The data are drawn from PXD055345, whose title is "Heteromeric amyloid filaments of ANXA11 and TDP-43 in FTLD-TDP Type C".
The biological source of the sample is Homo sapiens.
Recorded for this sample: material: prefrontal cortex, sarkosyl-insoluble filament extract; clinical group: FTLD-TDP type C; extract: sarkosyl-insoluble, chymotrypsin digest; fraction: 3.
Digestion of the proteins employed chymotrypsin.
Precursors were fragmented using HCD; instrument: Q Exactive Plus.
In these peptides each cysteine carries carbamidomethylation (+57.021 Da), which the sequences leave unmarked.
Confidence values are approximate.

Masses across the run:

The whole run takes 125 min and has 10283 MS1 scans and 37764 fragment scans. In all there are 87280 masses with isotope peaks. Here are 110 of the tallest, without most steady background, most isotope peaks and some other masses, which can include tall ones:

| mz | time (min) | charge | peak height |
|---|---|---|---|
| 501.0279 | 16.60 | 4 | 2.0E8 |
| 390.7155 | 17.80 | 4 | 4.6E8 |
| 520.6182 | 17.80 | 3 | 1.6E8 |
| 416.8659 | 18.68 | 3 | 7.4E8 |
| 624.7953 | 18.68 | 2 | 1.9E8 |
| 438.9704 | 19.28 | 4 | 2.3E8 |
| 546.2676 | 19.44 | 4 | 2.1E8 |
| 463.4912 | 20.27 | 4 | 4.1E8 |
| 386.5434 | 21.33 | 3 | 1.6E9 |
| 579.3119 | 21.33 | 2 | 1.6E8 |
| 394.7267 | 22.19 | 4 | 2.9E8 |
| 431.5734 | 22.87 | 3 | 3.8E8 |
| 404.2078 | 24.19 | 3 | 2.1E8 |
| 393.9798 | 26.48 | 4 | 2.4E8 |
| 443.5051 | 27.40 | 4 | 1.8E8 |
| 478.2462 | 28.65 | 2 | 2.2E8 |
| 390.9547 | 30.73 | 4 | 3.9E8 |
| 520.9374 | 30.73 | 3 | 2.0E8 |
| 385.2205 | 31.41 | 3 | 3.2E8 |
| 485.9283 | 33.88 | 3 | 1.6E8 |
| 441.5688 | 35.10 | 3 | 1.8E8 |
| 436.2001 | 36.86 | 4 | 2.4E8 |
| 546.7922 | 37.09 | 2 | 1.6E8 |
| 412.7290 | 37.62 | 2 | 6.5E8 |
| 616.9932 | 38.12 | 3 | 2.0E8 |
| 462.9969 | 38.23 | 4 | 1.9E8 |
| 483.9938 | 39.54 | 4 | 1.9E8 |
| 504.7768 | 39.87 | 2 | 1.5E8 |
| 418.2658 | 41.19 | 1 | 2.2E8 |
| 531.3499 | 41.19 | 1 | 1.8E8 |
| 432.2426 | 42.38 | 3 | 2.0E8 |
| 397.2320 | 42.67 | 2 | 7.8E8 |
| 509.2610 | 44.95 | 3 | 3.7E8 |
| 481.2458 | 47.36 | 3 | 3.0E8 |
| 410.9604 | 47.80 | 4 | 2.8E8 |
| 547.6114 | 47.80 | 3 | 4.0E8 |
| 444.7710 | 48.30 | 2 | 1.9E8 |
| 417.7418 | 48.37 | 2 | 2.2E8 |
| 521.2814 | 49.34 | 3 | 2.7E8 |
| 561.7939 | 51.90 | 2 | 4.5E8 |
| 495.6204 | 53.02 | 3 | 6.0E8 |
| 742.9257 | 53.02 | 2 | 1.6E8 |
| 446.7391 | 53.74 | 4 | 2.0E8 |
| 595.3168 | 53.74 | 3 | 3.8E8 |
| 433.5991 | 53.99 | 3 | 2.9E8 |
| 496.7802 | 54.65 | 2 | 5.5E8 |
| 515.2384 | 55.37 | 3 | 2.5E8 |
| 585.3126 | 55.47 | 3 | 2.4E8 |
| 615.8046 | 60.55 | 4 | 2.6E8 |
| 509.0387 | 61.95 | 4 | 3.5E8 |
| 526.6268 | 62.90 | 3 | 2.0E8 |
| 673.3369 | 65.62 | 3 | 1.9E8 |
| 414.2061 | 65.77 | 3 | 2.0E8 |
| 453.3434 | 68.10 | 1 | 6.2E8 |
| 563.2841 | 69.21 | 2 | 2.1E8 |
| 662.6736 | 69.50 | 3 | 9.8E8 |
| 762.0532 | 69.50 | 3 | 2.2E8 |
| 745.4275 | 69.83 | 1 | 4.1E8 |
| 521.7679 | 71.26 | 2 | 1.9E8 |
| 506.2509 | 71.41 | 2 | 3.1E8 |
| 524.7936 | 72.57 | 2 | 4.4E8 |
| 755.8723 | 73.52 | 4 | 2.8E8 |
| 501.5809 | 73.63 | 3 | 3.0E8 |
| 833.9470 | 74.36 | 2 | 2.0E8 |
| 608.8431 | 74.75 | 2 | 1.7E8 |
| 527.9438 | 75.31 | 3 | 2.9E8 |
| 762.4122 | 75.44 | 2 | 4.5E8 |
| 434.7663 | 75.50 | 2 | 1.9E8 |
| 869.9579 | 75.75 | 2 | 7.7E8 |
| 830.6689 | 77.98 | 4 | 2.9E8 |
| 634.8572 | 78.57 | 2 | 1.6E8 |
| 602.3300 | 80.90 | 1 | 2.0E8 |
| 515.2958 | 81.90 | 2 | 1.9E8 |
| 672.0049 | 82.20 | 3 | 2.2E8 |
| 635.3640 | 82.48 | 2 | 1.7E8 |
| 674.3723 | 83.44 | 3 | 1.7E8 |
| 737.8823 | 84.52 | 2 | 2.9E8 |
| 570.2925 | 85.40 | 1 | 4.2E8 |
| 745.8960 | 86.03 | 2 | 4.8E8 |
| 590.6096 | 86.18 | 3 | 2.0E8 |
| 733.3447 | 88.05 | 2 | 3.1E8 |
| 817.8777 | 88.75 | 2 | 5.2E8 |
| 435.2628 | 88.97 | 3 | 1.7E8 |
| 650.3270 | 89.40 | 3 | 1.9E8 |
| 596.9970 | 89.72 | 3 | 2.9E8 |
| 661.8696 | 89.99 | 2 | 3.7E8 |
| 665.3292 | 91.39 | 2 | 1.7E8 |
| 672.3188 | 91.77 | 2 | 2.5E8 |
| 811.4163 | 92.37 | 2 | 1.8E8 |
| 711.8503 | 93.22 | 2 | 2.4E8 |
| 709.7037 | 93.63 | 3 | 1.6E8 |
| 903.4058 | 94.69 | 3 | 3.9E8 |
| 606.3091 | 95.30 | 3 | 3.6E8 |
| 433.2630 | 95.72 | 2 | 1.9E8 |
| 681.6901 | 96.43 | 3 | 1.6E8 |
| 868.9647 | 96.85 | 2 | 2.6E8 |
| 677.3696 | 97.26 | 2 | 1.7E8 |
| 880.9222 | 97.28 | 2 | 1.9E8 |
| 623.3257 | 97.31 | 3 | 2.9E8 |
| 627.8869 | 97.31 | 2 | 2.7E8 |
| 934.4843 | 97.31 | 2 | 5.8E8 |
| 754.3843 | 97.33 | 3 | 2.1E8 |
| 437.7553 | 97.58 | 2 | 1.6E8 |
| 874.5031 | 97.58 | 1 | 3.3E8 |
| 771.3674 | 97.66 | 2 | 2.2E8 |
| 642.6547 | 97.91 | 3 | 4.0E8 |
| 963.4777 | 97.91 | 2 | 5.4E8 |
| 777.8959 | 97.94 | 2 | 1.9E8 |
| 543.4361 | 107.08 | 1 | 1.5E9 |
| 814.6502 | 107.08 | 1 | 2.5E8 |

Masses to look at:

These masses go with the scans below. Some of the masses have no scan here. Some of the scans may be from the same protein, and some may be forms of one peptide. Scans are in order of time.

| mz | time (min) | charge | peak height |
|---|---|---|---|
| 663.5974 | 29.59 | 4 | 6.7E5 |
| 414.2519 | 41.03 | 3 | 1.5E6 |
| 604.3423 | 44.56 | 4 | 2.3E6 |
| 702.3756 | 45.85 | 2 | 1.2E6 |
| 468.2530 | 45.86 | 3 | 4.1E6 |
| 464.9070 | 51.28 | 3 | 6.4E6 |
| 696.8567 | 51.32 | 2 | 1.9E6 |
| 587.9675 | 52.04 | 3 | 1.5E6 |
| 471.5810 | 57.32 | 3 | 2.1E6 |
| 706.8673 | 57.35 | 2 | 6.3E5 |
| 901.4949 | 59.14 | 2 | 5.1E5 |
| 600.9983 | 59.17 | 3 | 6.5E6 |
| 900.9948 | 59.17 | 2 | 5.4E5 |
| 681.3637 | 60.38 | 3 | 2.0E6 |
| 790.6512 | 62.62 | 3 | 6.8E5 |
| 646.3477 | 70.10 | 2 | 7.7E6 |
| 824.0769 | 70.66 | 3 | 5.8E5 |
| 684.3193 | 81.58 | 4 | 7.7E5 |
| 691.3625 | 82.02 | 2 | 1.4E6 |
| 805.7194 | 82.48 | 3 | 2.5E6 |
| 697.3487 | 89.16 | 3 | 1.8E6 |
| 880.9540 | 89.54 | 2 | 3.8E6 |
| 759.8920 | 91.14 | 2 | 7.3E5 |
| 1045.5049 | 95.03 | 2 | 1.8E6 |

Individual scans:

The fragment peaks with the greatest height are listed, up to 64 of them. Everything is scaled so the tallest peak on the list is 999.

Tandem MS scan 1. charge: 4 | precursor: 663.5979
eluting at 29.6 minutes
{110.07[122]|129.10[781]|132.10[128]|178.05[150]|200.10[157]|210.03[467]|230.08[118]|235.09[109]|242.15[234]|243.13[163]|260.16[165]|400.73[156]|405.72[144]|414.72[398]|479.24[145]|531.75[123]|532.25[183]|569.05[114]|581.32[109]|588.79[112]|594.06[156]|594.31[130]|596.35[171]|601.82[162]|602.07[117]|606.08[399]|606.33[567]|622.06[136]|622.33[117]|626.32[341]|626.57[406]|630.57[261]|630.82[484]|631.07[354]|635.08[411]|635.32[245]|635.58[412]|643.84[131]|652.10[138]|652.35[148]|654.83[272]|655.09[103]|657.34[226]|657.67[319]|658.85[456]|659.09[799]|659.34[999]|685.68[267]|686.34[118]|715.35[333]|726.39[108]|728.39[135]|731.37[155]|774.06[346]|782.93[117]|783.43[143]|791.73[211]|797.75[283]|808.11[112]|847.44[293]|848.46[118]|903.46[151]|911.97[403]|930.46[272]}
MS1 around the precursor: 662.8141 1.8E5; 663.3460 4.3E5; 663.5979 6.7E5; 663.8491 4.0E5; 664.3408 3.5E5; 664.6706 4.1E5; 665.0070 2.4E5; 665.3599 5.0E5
Peak assignments: 132.10 y1, 260.16 y2, 596.35 y5, 726.39 y12 2+, 782.93 y13 2+, 847.44 y14 2+, 911.97 y15 2+, 606.08 y20 4+, 230.08 b2, 715.35 b6, 414.72 b7 2+, 479.24 b8 2+, 685.68 b17 3+, 731.37 b18 3+, 774.06 b19 3+, 797.75 b20 3+, 242.15 y2-H2O, 243.13 y2-NH3, 903.46 y15-NH3 2+, 405.72 b7-H2O 2+, 658.85 parent-H2O 4+, 659.09 parent-NH3 4+, 110.07 immonium H, 606.33 y20 4+ isotope, 659.34 parent-NH3 4+ isotope, 783.43 y13 2+ isotope
Interpretation: NDSRNKIEELQQRKEADHKAQL with an M+1 precursor
P(correct): 99%
From: GRIP1-associated protein 1 (GRIPAP1, Q4V328)

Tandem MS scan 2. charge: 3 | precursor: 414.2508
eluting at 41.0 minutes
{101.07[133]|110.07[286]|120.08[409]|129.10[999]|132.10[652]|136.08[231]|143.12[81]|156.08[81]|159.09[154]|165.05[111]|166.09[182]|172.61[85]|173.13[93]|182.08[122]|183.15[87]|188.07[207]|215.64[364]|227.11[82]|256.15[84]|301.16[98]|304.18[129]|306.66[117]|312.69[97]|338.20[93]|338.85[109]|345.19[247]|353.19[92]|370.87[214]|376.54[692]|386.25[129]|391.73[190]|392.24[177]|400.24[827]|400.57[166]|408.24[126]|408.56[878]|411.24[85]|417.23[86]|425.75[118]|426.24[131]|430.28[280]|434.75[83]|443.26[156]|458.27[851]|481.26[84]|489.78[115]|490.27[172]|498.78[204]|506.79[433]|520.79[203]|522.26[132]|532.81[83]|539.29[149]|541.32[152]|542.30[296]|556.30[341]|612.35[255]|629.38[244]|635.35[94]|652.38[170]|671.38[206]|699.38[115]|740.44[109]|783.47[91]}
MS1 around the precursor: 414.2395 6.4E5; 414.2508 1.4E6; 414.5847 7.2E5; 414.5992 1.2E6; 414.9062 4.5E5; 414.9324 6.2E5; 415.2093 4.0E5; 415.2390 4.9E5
Peak assignments: 132.10 y1, 783.47 y7, 392.24 y7 2+, 345.19 b3, 458.27 b4, 612.35 b6, 740.44 b7, 434.75 b8 2+, 498.78 b9 2+, 227.11 b2-NH3, 425.75 b8-H2O 2+, 426.24 b8-NH3 2+, 489.78 b9-H2O 2+, 490.27 b9-NH3 2+, 430.28 a4, 411.24 internal PGKQ, 539.29 internal PGKQQ, 652.38 internal PGKQQL, 101.07 immonium Q
Interpretation: SRTIPGKQQLL
P(correct): 99%
From: T-complex protein 1 subunit eta (CCT7, Q99832)

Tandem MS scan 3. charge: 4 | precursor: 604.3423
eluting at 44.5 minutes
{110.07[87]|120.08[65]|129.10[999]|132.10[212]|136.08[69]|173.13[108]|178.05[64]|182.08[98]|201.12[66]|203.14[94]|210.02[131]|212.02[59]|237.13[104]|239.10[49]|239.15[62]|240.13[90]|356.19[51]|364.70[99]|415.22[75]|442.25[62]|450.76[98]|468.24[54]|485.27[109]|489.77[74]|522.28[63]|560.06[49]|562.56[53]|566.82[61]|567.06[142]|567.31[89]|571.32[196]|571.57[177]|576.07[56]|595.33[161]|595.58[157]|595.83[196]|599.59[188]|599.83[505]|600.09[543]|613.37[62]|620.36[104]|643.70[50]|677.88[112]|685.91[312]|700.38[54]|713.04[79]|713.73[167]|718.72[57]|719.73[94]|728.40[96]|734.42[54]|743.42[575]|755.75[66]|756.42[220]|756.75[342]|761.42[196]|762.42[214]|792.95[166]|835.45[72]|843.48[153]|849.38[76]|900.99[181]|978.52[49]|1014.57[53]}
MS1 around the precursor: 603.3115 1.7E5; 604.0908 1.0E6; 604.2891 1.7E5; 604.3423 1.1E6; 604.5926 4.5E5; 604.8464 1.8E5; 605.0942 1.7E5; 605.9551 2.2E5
Peak assignments: 132.10 y1, 203.14 y2, 685.91 y13 2+, 743.42 y14 2+, 792.95 y15 2+, 843.48 y16 2+, 900.99 y17 2+, 643.70 y18 3+, 1014.57 y19 2+, 719.73 y20 3+, 762.42 y21 3+, 485.27 b4, 613.37 b5, 728.40 b6, 364.70 b6 2+, 415.22 b7 2+, 522.28 b9 2+, 761.42 b21 3+, 734.42 y14-H2O 2+, 239.15 b2-H2O, 240.13 b2-NH3, 120.08 b2-H2O 2+, 468.24 b4-NH3, 356.19 b6-NH3 2+, 599.59 parent-H2O 4+, 599.83 parent-NH3 4+, 173.13 internal TV-CO, 201.12 internal TV, 600.09 parent-NH3 4+ isotope
Interpretation: KQEVKDTVDGQRILEKKGSAAL with an M+1 precursor
P(correct): 99%
From: GRIP1-associated protein 1 (GRIPAP1, Q4V328)

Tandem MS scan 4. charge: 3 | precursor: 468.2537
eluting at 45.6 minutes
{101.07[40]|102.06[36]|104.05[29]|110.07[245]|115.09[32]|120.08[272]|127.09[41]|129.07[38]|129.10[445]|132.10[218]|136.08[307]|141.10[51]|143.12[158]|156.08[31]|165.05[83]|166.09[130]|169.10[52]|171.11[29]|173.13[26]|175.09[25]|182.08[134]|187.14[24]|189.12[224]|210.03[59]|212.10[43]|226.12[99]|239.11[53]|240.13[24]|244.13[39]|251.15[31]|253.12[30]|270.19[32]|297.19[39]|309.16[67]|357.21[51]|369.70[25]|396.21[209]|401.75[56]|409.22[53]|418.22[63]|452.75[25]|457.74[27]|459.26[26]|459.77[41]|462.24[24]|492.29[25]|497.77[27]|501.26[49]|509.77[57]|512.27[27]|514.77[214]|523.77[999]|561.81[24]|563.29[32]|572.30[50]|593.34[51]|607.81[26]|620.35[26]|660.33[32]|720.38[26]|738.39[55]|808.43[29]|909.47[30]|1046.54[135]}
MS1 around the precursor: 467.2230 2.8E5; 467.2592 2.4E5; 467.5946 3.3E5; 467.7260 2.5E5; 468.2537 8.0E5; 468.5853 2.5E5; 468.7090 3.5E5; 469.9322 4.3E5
Peak assignments: 132.10 y1, 189.12 y2, 357.21 y4, 239.11 b2, 738.39 b6, 369.70 b6 2+, 418.22 b7 2+, 1046.54 b9, 523.77 b9 2+, 572.30 b10 2+, 607.81 b11 2+, 171.11 y2-H2O, 720.38 b6-H2O, 409.22 b7-H2O 2+, 457.74 b8-H2O 2+, 514.77 b9-H2O 2+, 563.29 b10-H2O 2+, 101.07 internal AG-CO, 129.07 internal AG, 141.10 internal PA-CO, 169.10 internal PA, 212.10 internal PN, 226.12 internal PAG, 270.19 internal IR, 309.16 internal PPN, 102.06 immonium E, 110.07 immonium H
Interpretation: HTIRETPPNPAGL
P(correct): 99%
From: WD repeat domain phosphoinositide-interacting protein 2 (WIPI2, Q9Y4P8)

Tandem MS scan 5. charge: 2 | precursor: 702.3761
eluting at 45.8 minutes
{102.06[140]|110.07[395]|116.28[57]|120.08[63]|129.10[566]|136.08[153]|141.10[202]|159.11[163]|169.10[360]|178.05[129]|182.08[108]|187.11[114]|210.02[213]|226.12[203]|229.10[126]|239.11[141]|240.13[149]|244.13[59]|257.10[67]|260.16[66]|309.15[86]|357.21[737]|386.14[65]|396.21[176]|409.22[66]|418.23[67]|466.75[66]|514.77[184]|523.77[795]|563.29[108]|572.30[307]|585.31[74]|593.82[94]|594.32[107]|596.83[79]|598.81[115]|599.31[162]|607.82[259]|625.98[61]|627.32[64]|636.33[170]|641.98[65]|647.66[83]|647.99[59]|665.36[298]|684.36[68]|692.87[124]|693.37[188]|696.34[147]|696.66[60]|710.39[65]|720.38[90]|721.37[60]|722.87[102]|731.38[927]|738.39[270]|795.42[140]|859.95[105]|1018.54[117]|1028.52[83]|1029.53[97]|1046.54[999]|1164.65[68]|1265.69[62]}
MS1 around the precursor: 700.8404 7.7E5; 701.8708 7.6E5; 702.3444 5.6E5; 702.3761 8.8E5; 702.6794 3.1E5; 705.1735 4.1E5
Peak assignments: 260.16 y3, 357.21 y4, 665.36 y7, 1265.69 y12, 239.11 b2, 738.39 b6, 418.23 b7 2+, 466.75 b8 2+, 1046.54 b9, 523.77 b9 2+, 572.30 b10 2+, 607.82 b11 2+, 636.33 b12 2+, 720.38 b6-H2O, 721.37 b6-NH3, 409.22 b7-H2O 2+, 1028.52 b9-H2O, 514.77 b9-H2O 2+, 563.29 b10-H2O 2+, 598.81 b11-H2O 2+, 599.31 b11-NH3 2+, 627.32 b12-H2O 2+, 1018.54 a9, 692.87 parent-H2O 2+, 693.37 parent-NH3 2+, 141.10 internal PA-CO, 169.10 internal PA, 226.12 internal PAG, 309.15 internal PPN, 102.06 immonium E, 110.07 immonium H, 1029.53 b9-H2O isotope
Interpretation: HTIRETPPNPAGL with an M+1 precursor
P(correct): 99%
From: WD repeat domain phosphoinositide-interacting protein 2 (WIPI2, Q9Y4P8)

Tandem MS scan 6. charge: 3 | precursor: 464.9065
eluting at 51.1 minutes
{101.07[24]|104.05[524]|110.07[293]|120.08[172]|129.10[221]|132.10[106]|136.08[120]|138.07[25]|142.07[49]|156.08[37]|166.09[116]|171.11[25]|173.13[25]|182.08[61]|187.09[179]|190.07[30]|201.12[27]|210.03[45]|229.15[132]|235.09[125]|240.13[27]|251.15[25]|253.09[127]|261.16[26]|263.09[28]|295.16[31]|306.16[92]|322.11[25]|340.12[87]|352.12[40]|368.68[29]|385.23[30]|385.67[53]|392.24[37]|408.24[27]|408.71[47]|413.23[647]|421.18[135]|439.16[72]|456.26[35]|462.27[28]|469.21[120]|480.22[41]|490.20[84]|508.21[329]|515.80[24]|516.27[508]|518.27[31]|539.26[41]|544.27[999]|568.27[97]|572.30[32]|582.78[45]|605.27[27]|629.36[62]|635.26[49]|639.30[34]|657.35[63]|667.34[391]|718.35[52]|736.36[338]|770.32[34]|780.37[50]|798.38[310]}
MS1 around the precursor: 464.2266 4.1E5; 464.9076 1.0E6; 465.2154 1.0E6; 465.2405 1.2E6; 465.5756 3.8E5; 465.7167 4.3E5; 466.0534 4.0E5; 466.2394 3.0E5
Peak assignments: 132.10 y1, 229.15 y2, 568.27 y5, 736.36 y7, 368.68 y7 2+, 413.23 b4, 544.27 b5, 657.35 b6, 582.78 b11 2+, 718.35 y7-H2O, 385.23 a4, 516.27 a5, 629.36 a6, 253.09 internal HD, 306.16 internal PAH, 322.11 internal HDS-H2O, 340.12 internal HDS, 421.18 internal PAHD, 508.21 internal PAHDS, 605.27 internal PAHDSP, 104.05 immonium M, 110.07 immonium H
Interpretation: RAANMIPAHDSPL
P(correct): 99%
From: WD repeat domain phosphoinositide-interacting protein 2 (WIPI2, Q9Y4P8)

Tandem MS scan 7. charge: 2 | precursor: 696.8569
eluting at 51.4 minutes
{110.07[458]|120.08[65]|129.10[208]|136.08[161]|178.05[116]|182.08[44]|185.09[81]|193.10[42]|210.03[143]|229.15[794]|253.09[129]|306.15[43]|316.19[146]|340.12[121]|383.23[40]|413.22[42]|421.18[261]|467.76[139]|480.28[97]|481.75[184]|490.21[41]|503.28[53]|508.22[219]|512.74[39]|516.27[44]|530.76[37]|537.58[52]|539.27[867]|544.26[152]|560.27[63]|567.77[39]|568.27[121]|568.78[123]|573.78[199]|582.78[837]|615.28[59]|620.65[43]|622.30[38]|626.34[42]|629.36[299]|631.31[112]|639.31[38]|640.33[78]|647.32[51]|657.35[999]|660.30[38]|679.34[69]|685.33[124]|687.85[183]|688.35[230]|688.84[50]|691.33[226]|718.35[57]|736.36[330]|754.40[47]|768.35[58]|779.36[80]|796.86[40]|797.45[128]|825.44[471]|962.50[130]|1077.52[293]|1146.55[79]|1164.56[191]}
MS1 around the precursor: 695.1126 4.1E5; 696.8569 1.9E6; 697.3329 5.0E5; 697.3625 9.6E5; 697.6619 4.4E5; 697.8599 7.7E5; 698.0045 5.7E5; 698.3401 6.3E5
Same neutral mass as scan 6, in a different charge state and at about the same time. Recurring here: scan 6's b5, b6, b11 2+, y2, y5 and y7.
Peak assignments: 229.15 y2, 316.19 y3, 568.27 y5, 639.31 y6, 736.36 y7, 544.26 b5, 657.35 b6, 754.40 b7, 825.44 b8, 962.50 b9, 481.75 b9 2+, 1077.52 b10, 539.27 b10 2+, 1164.56 b11, 582.78 b11 2+, 631.31 b12 2+, 718.35 y7-H2O, 640.33 b6-NH3, 530.76 b10-NH3 2+, 1146.55 b11-H2O, 573.78 b11-H2O 2+, 622.30 b12-H2O 2+, 516.27 a5, 629.36 a6, 687.85 parent-H2O 2+, 688.35 parent-NH3 2+, 185.09 internal SP, 253.09 internal HD, 306.15 internal PAH, 340.12 internal HDS, 413.22 internal MIPA, 421.18 internal PAHD, 508.22 internal PAHDS, 110.07 immonium H
Interpretation: RAANMIPAHDSPL
P(correct): 99%
From: WD repeat domain phosphoinositide-interacting protein 2 (WIPI2, Q9Y4P8)

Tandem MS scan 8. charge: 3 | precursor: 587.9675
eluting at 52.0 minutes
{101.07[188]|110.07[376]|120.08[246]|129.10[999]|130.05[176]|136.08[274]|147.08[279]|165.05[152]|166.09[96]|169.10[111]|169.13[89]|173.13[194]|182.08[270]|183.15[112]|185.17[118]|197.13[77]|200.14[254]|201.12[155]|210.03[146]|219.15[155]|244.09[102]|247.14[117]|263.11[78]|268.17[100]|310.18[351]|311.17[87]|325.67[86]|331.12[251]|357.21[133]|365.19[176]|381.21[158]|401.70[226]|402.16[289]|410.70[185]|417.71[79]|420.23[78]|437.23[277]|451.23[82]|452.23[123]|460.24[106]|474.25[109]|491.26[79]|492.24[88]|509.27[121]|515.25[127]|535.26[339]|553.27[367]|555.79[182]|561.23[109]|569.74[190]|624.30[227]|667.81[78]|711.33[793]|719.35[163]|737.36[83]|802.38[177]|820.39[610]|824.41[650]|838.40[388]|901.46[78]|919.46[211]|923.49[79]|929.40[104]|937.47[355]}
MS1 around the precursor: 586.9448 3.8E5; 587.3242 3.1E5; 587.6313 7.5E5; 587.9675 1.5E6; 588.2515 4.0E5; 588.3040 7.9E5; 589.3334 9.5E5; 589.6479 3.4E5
Peak assignments: 182.08 y1, 310.18 y2, 381.21 y3, 509.27 y4, 624.30 y5, 711.33 y6, 824.41 y7, 923.49 y8, 365.19 b4, 452.23 b5, 553.27 b6, 325.67 b7 2+, 737.36 b8, 838.40 b9, 937.47 b10, 147.08 y2-NH3 2+, 491.26 y4-H2O, 492.24 y4-NH3, 535.26 b6-H2O, 719.35 b8-H2O, 820.39 b9-H2O, 410.70 b9-H2O 2+, 919.46 b10-H2O, 460.24 b10-H2O 2+, 200.14 a3, 173.13 internal TV-CO, 201.12 internal TV, 244.09 internal DQ, 331.12 internal SDQ, 101.07 immonium Q, 110.07 immonium H, 136.08 immonium Y
Interpretation: GGIHSTPSTVLSDQAKY with an M+1 precursor
P(correct): 99%
From: Kelch-like protein 22 (KLHL22, Q53GT1)

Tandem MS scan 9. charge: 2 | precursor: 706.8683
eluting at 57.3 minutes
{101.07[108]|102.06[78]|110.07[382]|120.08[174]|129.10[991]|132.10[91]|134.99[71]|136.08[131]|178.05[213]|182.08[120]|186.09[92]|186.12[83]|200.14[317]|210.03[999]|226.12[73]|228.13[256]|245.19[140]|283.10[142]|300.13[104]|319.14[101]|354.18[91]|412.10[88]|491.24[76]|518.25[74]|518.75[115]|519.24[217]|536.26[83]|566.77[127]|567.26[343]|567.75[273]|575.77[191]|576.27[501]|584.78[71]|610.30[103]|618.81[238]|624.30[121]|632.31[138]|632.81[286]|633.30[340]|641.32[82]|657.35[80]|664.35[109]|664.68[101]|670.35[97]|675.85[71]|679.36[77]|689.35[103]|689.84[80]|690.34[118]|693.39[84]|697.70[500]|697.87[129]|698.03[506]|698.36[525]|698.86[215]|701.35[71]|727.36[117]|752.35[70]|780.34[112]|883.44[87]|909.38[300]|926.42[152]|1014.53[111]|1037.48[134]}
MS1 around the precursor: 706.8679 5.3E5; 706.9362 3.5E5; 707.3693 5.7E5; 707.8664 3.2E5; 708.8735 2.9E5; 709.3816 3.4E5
Peak assignments: 132.10 y1, 245.19 y2, 1014.53 y8, 186.09 b2, 300.13 b3, 536.26 b5, 926.42 b8, 584.78 b10 2+, 641.32 b11 2+, 283.10 b3-NH3, 518.25 b5-H2O, 780.34 b7-NH3, 909.38 b8-NH3, 1037.48 b9-NH3, 518.75 b9-H2O 2+, 575.77 b10-H2O 2+, 576.27 b10-NH3 2+, 632.31 b11-H2O 2+, 632.81 b11-NH3 2+, 101.07 a1, 102.06 immonium E, 110.07 immonium H, 120.08 immonium F
Interpretation: QGNVHNFEKNLL
P(correct): 98%
From: U5 small nuclear ribonucleoprotein 40 kDa protein (SNRNP40, Q96DI7)

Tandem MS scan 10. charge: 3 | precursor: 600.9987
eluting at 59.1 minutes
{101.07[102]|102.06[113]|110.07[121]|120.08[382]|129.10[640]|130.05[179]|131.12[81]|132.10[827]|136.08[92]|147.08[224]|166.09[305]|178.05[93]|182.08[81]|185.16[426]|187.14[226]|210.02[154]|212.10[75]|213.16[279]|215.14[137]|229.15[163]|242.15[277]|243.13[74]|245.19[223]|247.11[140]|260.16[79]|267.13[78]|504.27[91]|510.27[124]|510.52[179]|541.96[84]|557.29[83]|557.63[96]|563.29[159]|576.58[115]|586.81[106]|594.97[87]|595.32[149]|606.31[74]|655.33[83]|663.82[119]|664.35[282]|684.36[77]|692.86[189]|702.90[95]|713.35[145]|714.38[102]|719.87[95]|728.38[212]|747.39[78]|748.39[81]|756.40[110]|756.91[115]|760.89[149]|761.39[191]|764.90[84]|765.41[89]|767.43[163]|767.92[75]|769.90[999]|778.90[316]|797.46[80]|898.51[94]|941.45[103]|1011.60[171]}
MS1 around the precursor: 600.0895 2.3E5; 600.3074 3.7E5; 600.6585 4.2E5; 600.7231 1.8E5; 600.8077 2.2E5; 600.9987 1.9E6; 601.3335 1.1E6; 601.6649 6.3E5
Peak assignments: 132.10 y1, 245.19 y2, 213.16 b2, 797.46 b8, 898.51 b9, 1011.60 b10, 664.35 b13 2+, 692.86 b14 2+, 728.38 b15 2+, 778.90 b16 2+, 719.87 b15-NH3 2+, 769.90 b16-H2O 2+, 185.16 a2, 595.32 parent-NH3 3+
Interpretation: IVDGRGKATISNDGATIL
P(correct): 99%
From: T-complex protein 1 subunit eta (CCT7, Q99832)

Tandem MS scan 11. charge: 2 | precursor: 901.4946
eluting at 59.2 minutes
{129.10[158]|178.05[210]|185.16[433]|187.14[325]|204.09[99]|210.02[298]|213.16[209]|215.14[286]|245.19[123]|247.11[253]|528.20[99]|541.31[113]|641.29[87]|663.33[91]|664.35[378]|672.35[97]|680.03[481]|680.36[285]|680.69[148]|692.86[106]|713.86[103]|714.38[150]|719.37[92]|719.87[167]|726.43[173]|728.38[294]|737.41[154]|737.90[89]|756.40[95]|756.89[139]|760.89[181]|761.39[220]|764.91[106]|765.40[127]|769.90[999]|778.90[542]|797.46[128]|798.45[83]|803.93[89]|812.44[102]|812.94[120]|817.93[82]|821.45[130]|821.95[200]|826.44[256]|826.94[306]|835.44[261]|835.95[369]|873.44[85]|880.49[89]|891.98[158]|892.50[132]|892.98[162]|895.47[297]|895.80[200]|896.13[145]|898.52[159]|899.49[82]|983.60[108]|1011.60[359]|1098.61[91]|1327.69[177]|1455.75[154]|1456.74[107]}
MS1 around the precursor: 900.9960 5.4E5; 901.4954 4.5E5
Peak assignments: 245.19 y2, 737.41 y15 2+, 213.16 b2, 541.31 b5, 726.43 b7, 797.46 b8, 898.52 b9, 1011.60 b10, 1098.61 b11, 1327.69 b13, 664.35 b13 2+, 692.86 b14 2+, 1455.75 b15, 728.38 b15 2+, 778.90 b16 2+, 835.44 b17 2+, 835.95 y17-NH3 2+, 880.49 b9-H2O, 719.37 b15-H2O 2+, 719.87 b15-NH3 2+, 769.90 b16-H2O 2+, 826.44 b17-H2O 2+, 826.94 b17-NH3 2+, 185.16 a2, 983.60 a10, 891.98 parent-H2O 2+, 187.14 internal TI-CO, 215.14 internal TI
Interpretation: IVDGRGKATISNDGATIL with an M+1 precursor
P(correct): 99%
From: T-complex protein 1 subunit eta (CCT7, Q99832)

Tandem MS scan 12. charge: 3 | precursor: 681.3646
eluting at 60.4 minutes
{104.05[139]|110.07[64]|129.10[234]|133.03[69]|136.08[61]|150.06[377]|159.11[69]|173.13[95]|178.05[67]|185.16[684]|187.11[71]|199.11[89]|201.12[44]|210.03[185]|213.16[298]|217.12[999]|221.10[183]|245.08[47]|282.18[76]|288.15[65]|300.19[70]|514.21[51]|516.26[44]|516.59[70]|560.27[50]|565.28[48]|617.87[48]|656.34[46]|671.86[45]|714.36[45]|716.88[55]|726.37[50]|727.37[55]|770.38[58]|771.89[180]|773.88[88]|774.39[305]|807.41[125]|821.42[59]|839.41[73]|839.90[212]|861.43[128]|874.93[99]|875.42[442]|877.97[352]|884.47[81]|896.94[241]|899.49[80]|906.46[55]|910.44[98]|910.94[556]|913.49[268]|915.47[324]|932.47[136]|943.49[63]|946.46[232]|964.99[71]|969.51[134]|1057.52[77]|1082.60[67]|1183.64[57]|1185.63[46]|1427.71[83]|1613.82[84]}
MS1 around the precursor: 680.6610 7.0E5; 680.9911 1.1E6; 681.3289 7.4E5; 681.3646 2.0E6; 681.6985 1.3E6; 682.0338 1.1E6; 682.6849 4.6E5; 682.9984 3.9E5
Peak assignments: 217.12 y2, 288.15 y3, 943.49 y9, 1057.52 y10, 1185.63 y11, 915.47 y17 2+, 964.99 y18 2+, 213.16 b2, 300.19 b3, 877.97 b16 2+, 913.49 b17 2+, 199.11 y2-H2O, 906.46 y17-H2O 2+, 282.18 b3-H2O, 726.37 b7-H2O, 185.16 a2, 656.34 internal PRSTVD
Interpretation: IVSVDETIKNPRSTVDAPT
P(correct): 90%
From: T-complex protein 1 subunit eta (CCT7, Q99832)

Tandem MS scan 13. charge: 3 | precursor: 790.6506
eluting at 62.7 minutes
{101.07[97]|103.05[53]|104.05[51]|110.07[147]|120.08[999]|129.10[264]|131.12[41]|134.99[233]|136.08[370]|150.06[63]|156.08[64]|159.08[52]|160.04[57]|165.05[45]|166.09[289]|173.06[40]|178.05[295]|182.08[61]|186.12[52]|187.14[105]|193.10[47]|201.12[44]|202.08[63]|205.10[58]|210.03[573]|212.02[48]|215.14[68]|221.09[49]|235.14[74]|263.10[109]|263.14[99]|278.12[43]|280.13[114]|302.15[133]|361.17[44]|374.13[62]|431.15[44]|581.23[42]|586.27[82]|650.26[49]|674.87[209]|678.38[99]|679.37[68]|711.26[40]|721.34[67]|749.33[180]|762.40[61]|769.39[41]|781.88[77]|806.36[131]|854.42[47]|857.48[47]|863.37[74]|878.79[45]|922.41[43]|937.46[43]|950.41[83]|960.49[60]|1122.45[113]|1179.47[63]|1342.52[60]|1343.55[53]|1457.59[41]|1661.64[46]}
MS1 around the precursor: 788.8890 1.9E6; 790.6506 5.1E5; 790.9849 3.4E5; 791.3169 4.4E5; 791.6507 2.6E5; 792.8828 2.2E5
Peak assignments: 166.09 y1, 280.13 y2, 202.08 b3, 586.27 b8, 749.33 b9, 806.36 b10, 863.37 b11, 950.41 b12, 1122.45 b14, 1179.47 b15, 1342.52 b16, 263.10 y2-NH3, 581.23 b15-H2O 2+, 721.34 a9, 922.41 a12, 374.13 internal NDGS, 120.08 immonium F, 136.08 immonium Y
Interpretation: GGSRGGGGYGGSGDGYNGFGNDGSNF
P(correct): 90%
From: Heterogeneous nuclear ribonucleoprotein A1-like 3 (HNRNPA1L3, A0A2R8Y4L2)

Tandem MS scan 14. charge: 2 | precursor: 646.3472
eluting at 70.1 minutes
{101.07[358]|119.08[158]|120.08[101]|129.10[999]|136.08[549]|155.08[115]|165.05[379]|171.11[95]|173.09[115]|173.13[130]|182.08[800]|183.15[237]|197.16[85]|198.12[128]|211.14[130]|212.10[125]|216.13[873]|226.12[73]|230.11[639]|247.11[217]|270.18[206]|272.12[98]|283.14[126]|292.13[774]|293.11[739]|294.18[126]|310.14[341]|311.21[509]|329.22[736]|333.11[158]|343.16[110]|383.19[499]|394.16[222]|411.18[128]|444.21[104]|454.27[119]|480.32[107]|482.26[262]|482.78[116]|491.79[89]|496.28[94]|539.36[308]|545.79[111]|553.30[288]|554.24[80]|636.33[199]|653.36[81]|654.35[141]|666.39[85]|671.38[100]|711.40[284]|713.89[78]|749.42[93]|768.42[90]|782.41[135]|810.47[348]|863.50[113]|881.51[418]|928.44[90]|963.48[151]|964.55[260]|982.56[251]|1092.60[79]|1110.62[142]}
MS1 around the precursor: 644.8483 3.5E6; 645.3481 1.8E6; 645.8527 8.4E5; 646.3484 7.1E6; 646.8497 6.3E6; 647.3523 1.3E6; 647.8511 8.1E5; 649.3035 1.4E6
Peak assignments: 182.08 y1, 310.14 y2, 411.18 y3, 963.48 y9, 216.13 b2, 329.22 b3, 539.36 b5, 711.40 b7, 810.47 b8, 881.51 b9, 982.56 b10, 491.79 b10 2+, 1110.62 b11, 292.13 y2-H2O, 293.11 y2-NH3, 394.16 y3-NH3, 198.12 b2-H2O, 311.21 b3-H2O, 863.50 b9-H2O, 964.55 b10-H2O, 482.78 b10-H2O 2+, 1092.60 b11-H2O, 155.08 internal AT-H2O, 171.11 internal IG, 173.09 internal AT, 183.15 internal LP-CO, 211.14 internal LP, 212.10 internal TQ-H2O, 230.11 internal TQ, 272.12 internal GDV, 343.16 internal GDVA, 383.19 internal PIGD, 482.26 internal PIGDV, 553.30 internal PIGDVA, 101.07 immonium Q, 136.08 immonium Y
Interpretation: SKLPIGDVATQY
P(correct): 99%
From: T-complex protein 1 subunit eta (CCT7, Q99832)

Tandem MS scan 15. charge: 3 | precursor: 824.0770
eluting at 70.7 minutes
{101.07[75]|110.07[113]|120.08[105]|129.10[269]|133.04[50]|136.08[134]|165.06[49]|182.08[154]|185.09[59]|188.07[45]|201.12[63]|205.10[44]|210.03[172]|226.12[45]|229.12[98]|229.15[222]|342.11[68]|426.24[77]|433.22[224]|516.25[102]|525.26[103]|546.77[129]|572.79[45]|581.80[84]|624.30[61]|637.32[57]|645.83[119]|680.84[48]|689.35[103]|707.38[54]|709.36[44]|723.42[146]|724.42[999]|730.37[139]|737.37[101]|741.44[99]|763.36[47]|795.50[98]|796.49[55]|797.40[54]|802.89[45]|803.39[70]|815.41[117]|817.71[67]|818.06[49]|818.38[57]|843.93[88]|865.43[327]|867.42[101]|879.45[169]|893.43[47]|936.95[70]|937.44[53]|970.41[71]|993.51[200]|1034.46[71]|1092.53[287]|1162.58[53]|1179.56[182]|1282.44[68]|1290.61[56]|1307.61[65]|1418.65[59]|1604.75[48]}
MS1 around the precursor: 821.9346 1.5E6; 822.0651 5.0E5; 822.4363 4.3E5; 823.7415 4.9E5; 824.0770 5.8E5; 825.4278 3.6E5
Peak assignments: 637.32 y5, 867.42 y7, 1092.53 y9, 546.77 y9 2+, 1179.56 y10, 1307.61 y11, 802.89 y14 2+, 737.37 b6, 865.43 b7, 433.22 b7 2+, 525.26 b9 2+, 1162.58 b10, 581.80 b10 2+, 645.83 b11 2+, 689.35 b12 2+, 1290.61 y11-NH3, 516.25 b9-H2O 2+, 572.79 b10-H2O 2+, 680.84 b12-NH3 2+, 818.06 parent-NH3 3+, 426.24 internal SLQP, 101.07 immonium Q, 110.07 immonium H, 120.08 immonium F, 803.39 y14 2+ isotope
Interpretation: HRNESLQPSLQSPQTELRSDF with an M+1 precursor
P(correct): 90%
From: Kelch-like protein 22 (KLHL22, Q53GT1)

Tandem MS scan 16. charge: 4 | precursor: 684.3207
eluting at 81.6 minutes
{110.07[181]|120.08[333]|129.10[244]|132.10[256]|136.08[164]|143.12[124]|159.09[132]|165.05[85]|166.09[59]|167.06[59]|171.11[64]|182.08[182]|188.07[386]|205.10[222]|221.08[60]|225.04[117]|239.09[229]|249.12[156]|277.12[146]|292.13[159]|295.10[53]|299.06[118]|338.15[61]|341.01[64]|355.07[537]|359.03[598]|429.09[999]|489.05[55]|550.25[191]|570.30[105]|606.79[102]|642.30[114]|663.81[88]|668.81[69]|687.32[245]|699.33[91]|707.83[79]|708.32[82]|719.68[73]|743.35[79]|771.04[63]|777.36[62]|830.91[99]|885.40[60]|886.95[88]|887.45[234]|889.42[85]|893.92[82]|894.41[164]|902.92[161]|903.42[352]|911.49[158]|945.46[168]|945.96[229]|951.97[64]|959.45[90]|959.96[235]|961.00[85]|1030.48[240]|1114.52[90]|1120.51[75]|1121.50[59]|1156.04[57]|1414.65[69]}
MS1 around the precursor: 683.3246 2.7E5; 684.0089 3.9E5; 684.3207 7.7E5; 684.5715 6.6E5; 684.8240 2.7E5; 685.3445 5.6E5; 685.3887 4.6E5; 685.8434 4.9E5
Peak assignments: 205.10 y1, 292.13 y2, 171.11 b2, 570.30 b6, 550.25 b10 2+, 606.79 b11 2+, 663.81 b12 2+, 699.33 b13 2+, 1030.48 b18 2+, 687.32 b18 3+, 719.68 b19 3+, 1114.52 b20 2+, 743.35 b20 3+, 1156.04 b21-H2O 2+, 143.12 a2, 110.07 immonium H, 136.08 immonium Y, 159.09 immonium W
Interpretation: AVAGRDYHNDLNAVERYDPATNSW
P(correct): 90%
From: Kelch-like protein 22 (KLHL22, Q53GT1)

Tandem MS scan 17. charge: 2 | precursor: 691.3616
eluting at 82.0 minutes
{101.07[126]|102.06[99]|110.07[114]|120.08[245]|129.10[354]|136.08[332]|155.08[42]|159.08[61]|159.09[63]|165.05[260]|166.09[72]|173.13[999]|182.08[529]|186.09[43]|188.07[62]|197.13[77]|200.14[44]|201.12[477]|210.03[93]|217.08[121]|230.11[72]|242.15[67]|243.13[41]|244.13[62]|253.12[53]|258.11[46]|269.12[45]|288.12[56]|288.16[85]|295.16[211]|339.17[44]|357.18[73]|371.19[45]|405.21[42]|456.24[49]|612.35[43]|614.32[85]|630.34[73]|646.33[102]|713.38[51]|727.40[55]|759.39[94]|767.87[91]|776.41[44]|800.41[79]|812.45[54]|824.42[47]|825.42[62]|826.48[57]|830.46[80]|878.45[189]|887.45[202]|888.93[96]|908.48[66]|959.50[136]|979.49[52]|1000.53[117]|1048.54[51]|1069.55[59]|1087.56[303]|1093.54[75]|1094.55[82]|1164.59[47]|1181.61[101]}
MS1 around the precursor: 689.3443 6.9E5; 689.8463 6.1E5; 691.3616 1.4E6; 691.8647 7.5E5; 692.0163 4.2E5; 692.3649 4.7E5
Peak assignments: 182.08 y1, 295.16 y2, 908.48 y7, 1181.61 y10, 201.12 b2, 288.16 b3, 830.46 b8, 959.50 b9, 1087.56 b10, 405.21 y3-H2O, 1164.59 y10-NH3, 357.18 b4-H2O, 812.45 b8-H2O, 1069.55 b10-H2O, 173.13 a2, 230.11 internal EQ-CO, 242.15 internal QI, 243.13 internal LE, 244.13 internal DK, 258.11 internal EQ, 371.19 internal LEQ, 101.07 immonium Q, 102.06 immonium E, 136.08 immonium Y
Interpretation: SLSSVDKLEQIY
P(correct): 99%
From: WD repeat domain phosphoinositide-interacting protein 2 (WIPI2, Q9Y4P8)

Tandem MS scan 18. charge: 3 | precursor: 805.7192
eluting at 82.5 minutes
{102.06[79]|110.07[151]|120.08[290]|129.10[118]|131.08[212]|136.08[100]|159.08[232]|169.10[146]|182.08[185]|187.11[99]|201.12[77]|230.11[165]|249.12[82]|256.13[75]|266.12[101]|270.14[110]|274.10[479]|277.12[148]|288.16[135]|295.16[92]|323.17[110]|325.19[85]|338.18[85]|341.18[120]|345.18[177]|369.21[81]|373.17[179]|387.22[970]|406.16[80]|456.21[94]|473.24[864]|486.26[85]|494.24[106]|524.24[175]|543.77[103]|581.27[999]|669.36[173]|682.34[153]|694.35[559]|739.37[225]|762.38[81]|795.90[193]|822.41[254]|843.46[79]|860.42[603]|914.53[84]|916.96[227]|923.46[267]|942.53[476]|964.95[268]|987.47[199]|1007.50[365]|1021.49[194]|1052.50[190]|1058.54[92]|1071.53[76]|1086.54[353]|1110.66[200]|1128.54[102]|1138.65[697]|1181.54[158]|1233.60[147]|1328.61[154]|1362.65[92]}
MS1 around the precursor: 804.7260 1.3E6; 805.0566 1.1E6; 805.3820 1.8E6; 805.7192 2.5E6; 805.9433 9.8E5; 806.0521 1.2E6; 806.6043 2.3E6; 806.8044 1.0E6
Peak assignments: 182.08 y1, 338.18 y2, 524.24 y4, 581.27 y5, 694.35 y6, 822.41 y7, 923.46 y8, 1052.50 y9, 1181.54 y10, 1328.61 y11, 964.95 y16 2+, 1021.49 y17 2+, 1128.54 y19 2+, 159.08 b2, 274.10 b3, 373.17 b4, 486.26 b5, 987.47 b9, 494.24 b9 2+, 1086.54 b10, 543.77 b10 2+, 1233.60 b11, 1362.65 b12, 131.08 a2, 345.18 a4, 1058.54 a10, 230.11 internal TQ, 249.12 internal FE-CO, 277.12 internal FE, 406.16 internal FEE, 102.06 immonium E, 120.08 immonium F, 136.08 immonium Y
Interpretation: SADVLGRCQVFEETQIGGERY with an M+1 precursor
P(correct): 99%
From: T-complex protein 1 subunit eta (CCT7, Q99832)

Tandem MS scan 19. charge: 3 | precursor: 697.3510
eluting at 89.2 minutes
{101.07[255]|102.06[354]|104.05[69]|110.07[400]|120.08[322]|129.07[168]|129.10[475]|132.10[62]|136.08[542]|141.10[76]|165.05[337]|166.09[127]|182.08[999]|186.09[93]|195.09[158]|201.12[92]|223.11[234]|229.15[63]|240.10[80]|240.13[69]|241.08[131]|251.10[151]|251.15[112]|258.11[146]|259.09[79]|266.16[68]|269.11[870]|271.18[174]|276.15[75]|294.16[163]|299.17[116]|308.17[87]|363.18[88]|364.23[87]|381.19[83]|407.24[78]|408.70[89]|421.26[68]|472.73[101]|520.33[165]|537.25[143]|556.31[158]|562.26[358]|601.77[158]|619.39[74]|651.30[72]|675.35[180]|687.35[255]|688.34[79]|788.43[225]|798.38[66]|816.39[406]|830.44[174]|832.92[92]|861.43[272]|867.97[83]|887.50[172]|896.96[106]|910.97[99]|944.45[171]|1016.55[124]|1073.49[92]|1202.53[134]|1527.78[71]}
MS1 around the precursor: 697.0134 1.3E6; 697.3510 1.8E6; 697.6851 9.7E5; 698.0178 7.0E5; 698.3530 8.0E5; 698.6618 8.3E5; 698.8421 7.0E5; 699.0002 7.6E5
Peak assignments: 182.08 y1, 269.11 y2, 562.26 y5, 675.35 y6, 788.43 y7, 887.50 y8, 1016.55 y9, 129.07 b2, 186.09 b3, 299.17 b4, 556.31 b6, 687.35 b7, 816.39 b8, 408.70 b8 2+, 944.45 b9, 472.73 b9 2+, 1073.49 b10, 537.25 b10 2+, 1202.53 b11, 601.77 b11 2+, 651.30 b12 2+, 1527.78 b14, 832.92 b15 2+, 861.43 b16 2+, 910.97 b17 2+, 251.10 y2-H2O, 798.38 b8-H2O, 101.07 a2, 271.18 a4, 195.09 internal HG, 240.10 internal EQ-H2O, 241.08 internal EE-H2O, 251.15 internal IH, 258.11 internal EQ, 259.09 internal EE, 294.16 internal HGV, 308.17 internal IHG, 364.23 internal LIH, 381.19 internal HGVS, 407.24 internal IHGV, 421.26 internal LIHG, 102.06 immonium E, 104.05 immonium M, 110.07 immonium H, 136.08 immonium Y
Interpretation: AGGLKEMEQEEVLIHGVSY with an M+1 precursor
P(correct): 99%
From: Kelch-like protein 22 (KLHL22, Q53GT1)

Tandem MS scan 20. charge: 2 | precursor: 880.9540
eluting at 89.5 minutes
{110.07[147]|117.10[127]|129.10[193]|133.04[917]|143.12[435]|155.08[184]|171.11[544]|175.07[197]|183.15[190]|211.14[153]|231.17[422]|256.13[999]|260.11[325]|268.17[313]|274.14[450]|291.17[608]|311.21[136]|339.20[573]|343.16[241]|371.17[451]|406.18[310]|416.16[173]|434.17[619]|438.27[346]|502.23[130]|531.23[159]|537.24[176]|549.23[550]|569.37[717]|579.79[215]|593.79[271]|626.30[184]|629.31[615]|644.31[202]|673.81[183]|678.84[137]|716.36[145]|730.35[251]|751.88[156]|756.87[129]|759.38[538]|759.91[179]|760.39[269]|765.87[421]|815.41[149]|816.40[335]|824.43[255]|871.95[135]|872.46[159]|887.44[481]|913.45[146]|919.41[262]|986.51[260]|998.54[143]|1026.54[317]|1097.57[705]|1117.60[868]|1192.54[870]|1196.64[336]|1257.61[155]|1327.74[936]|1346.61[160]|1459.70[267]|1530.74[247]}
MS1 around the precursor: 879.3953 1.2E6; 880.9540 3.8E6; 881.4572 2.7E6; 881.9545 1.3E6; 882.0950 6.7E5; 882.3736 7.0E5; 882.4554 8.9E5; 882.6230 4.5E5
Peak assignments: 231.17 y2, 569.37 y6, 1117.60 y12, 1327.74 y14, 175.07 b2, 274.14 b3, 434.17 b4, 531.23 b5, 644.31 b6, 1192.54 b12, 1346.61 b14, 673.81 b14 2+, 1459.70 b15, 730.35 b15 2+, 1530.74 b16, 765.87 b16 2+, 815.41 b17 2+, 256.13 b3-H2O, 416.16 b4-H2O, 626.30 b6-H2O, 756.87 b16-H2O 2+, 406.18 a4, 871.95 parent-H2O 2+, 143.12 internal GI-CO, 155.08 internal PG, 171.11 internal GI, 183.15 internal PL-CO, 211.14 internal PL, 260.11 internal VC, 268.17 internal PGI, 339.20 internal LPAG, 371.17 internal CPL, 438.27 internal PGIAV, 110.07 immonium H, 133.04 immonium C(cam)
Interpretation: SSVCPLPAGHGEPGIAVL
P(correct): 99%
From: Kelch-like protein 22 (KLHL22, Q53GT1)

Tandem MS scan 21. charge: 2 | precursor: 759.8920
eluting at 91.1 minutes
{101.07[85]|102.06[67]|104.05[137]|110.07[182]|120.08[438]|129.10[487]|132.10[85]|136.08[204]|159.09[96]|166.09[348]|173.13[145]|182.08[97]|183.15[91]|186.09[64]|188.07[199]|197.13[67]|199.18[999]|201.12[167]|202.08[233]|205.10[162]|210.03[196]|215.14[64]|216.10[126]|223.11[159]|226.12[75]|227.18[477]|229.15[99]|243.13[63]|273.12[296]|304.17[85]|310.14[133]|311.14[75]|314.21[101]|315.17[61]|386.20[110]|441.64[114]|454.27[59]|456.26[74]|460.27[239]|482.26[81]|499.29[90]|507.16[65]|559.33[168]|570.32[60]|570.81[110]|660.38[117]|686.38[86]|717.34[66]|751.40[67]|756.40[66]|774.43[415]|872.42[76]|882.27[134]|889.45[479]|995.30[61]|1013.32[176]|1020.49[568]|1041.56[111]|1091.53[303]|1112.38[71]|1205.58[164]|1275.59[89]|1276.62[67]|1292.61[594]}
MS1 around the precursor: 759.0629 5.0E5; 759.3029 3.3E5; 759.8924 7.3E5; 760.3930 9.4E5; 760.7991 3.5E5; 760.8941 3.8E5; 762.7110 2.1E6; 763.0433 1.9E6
Peak assignments: 205.10 y1, 304.17 y2, 460.27 y3, 559.33 y4, 660.38 y5, 774.43 y6, 889.45 y7, 1020.49 y8, 1091.53 y9, 1205.58 y10, 1292.61 y11, 227.18 b2, 314.21 b3, 499.29 b5, 872.42 y7-NH3, 482.26 b5-NH3, 199.18 a2, 173.13 internal LS-CO, 186.09 internal NA, 201.12 internal LS, 202.08 internal SN, 216.10 internal NT, 273.12 internal SNA, 315.17 internal LSN, 386.20 internal LSNA, 104.05 immonium M, 159.09 immonium W
Interpretation: LLSNAMDNTVRVW
P(correct): 99%
From: U5 small nuclear ribonucleoprotein 40 kDa protein (SNRNP40, Q96DI7)

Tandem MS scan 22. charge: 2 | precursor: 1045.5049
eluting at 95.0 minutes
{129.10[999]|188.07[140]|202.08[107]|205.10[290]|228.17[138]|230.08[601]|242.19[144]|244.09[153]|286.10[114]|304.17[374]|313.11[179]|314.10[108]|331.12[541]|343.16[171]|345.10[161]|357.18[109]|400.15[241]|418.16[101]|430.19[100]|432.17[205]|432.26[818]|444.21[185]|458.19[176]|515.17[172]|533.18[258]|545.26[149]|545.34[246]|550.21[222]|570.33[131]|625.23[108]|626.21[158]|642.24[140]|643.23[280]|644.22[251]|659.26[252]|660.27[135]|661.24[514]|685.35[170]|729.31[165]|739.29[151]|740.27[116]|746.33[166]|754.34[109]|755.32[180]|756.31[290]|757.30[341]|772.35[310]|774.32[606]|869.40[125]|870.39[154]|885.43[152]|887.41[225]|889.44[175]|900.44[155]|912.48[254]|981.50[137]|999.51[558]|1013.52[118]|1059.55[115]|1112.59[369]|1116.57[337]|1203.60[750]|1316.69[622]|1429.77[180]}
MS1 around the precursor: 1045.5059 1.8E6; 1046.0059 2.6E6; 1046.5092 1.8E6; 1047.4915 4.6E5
Peak assignments: 205.10 y1, 304.17 y2, 432.26 y3, 545.34 y4, 889.44 y7, 1059.55 y9, 1116.57 y10, 1203.60 y11, 1316.69 y12, 1429.77 y13, 230.08 b2, 331.12 b3, 418.16 b4, 533.18 b5, 661.24 b6, 887.41 b8, 313.11 b3-H2O, 314.10 b3-NH3, 400.15 b4-H2O, 515.17 b5-H2O, 643.23 b6-H2O, 644.22 b6-NH3, 756.31 b7-H2O, 757.30 b7-NH3, 869.40 b8-H2O, 870.39 b8-NH3, 202.08 a2, 228.17 internal KV, 242.19 internal IK, 244.09 internal DQ, 343.16 internal IDN, 345.10 internal DND, 357.18 internal DQI, 432.17 internal TSDQ, 444.21 internal SDQI, 458.19 internal IDND
Interpretation: NDTSDQIISGGIDNDIKVW
P(correct): 99%
From: U5 small nuclear ribonucleoprotein 40 kDa protein (SNRNP40, Q96DI7)

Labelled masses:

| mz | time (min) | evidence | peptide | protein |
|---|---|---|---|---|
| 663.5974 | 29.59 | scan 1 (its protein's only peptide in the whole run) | NDSRNKIEELQQRKEADHKAQL with an M+1 precursor | GRIPAP1 (rests on one peptide) |
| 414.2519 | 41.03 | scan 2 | SRTIPGKQQLL | CCT7 |
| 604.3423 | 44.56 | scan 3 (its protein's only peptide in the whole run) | KQEVKDTVDGQRILEKKGSAAL with an M+1 precursor | GRIPAP1 (rests on one peptide) |
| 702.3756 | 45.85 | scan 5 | HTIRETPPNPAGL with an M+1 precursor | WIPI2 |
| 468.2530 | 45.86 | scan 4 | HTIRETPPNPAGL | WIPI2 |
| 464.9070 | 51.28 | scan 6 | RAANMIPAHDSPL | WIPI2 |
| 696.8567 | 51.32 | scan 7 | RAANMIPAHDSPL | WIPI2 |
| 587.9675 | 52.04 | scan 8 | GGIHSTPSTVLSDQAKY with an M+1 precursor | KLHL22 |
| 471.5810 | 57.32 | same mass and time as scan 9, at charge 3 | QGNVHNFEKNLL | SNRNP40 |
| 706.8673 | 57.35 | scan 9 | QGNVHNFEKNLL | SNRNP40 |
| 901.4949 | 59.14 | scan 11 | IVDGRGKATISNDGATIL with an M+1 precursor | CCT7 |
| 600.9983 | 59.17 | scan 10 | IVDGRGKATISNDGATIL | CCT7 |
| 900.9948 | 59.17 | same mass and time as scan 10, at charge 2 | IVDGRGKATISNDGATIL | CCT7 |
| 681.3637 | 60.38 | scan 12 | IVSVDETIKNPRSTVDAPT | CCT7 |
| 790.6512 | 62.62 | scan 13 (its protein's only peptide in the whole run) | GGSRGGGGYGGSGDGYNGFGNDGSNF | HNRNPA1L3 (rests on one peptide) |
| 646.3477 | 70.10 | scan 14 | SKLPIGDVATQY | CCT7 |
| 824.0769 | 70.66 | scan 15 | HRNESLQPSLQSPQTELRSDF with an M+1 precursor | KLHL22 |
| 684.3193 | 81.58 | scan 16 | AVAGRDYHNDLNAVERYDPATNSW | KLHL22 |
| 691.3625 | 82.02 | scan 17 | SLSSVDKLEQIY | WIPI2 |
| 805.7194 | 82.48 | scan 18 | SADVLGRCQVFEETQIGGERY with an M+1 precursor | CCT7 |
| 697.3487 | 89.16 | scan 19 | AGGLKEMEQEEVLIHGVSY with an M+1 precursor | KLHL22 |
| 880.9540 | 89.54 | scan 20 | SSVCPLPAGHGEPGIAVL | KLHL22 |
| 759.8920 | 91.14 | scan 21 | LLSNAMDNTVRVW | SNRNP40 |
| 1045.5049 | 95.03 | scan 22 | NDTSDQIISGGIDNDIKVW | SNRNP40 |

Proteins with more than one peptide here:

- Scans 1 and 3: 2 peptides of GRIP1-associated protein 1 (GRIPAP1, Q4V328). These scans cover residues 254-275 and 590-611 of its 841 residues.
- Scans 2, 10, 11, 12, 14 and 18: 5 peptides of T-complex protein 1 subunit eta (CCT7, Q99832). These scans cover residues 49-66, 291-302, 338-358, 424-434 and 513-531 of its 543 residues.
- Scans 4, 5, 6, 7 and 17: 3 peptides of WD repeat domain phosphoinositide-interacting protein 2 (WIPI2, Q9Y4P8). These scans cover residues 57-68, 149-161 and 193-205 of its 454 residues.
- Scans 8, 15, 16, 19 and 20: 5 peptides of Kelch-like protein 22 (KLHL22, Q53GT1). These scans cover residues 80-98, 277-297, 304-320, 403-426 and 525-542 of its 634 residues.
- Scans 9, 21 and 22: 3 peptides of U5 small nuclear ribonucleoprotein 40 kDa protein (SNRNP40, Q96DI7). These scans cover residues 202-220, 250-262 and 278-289 of its 357 residues.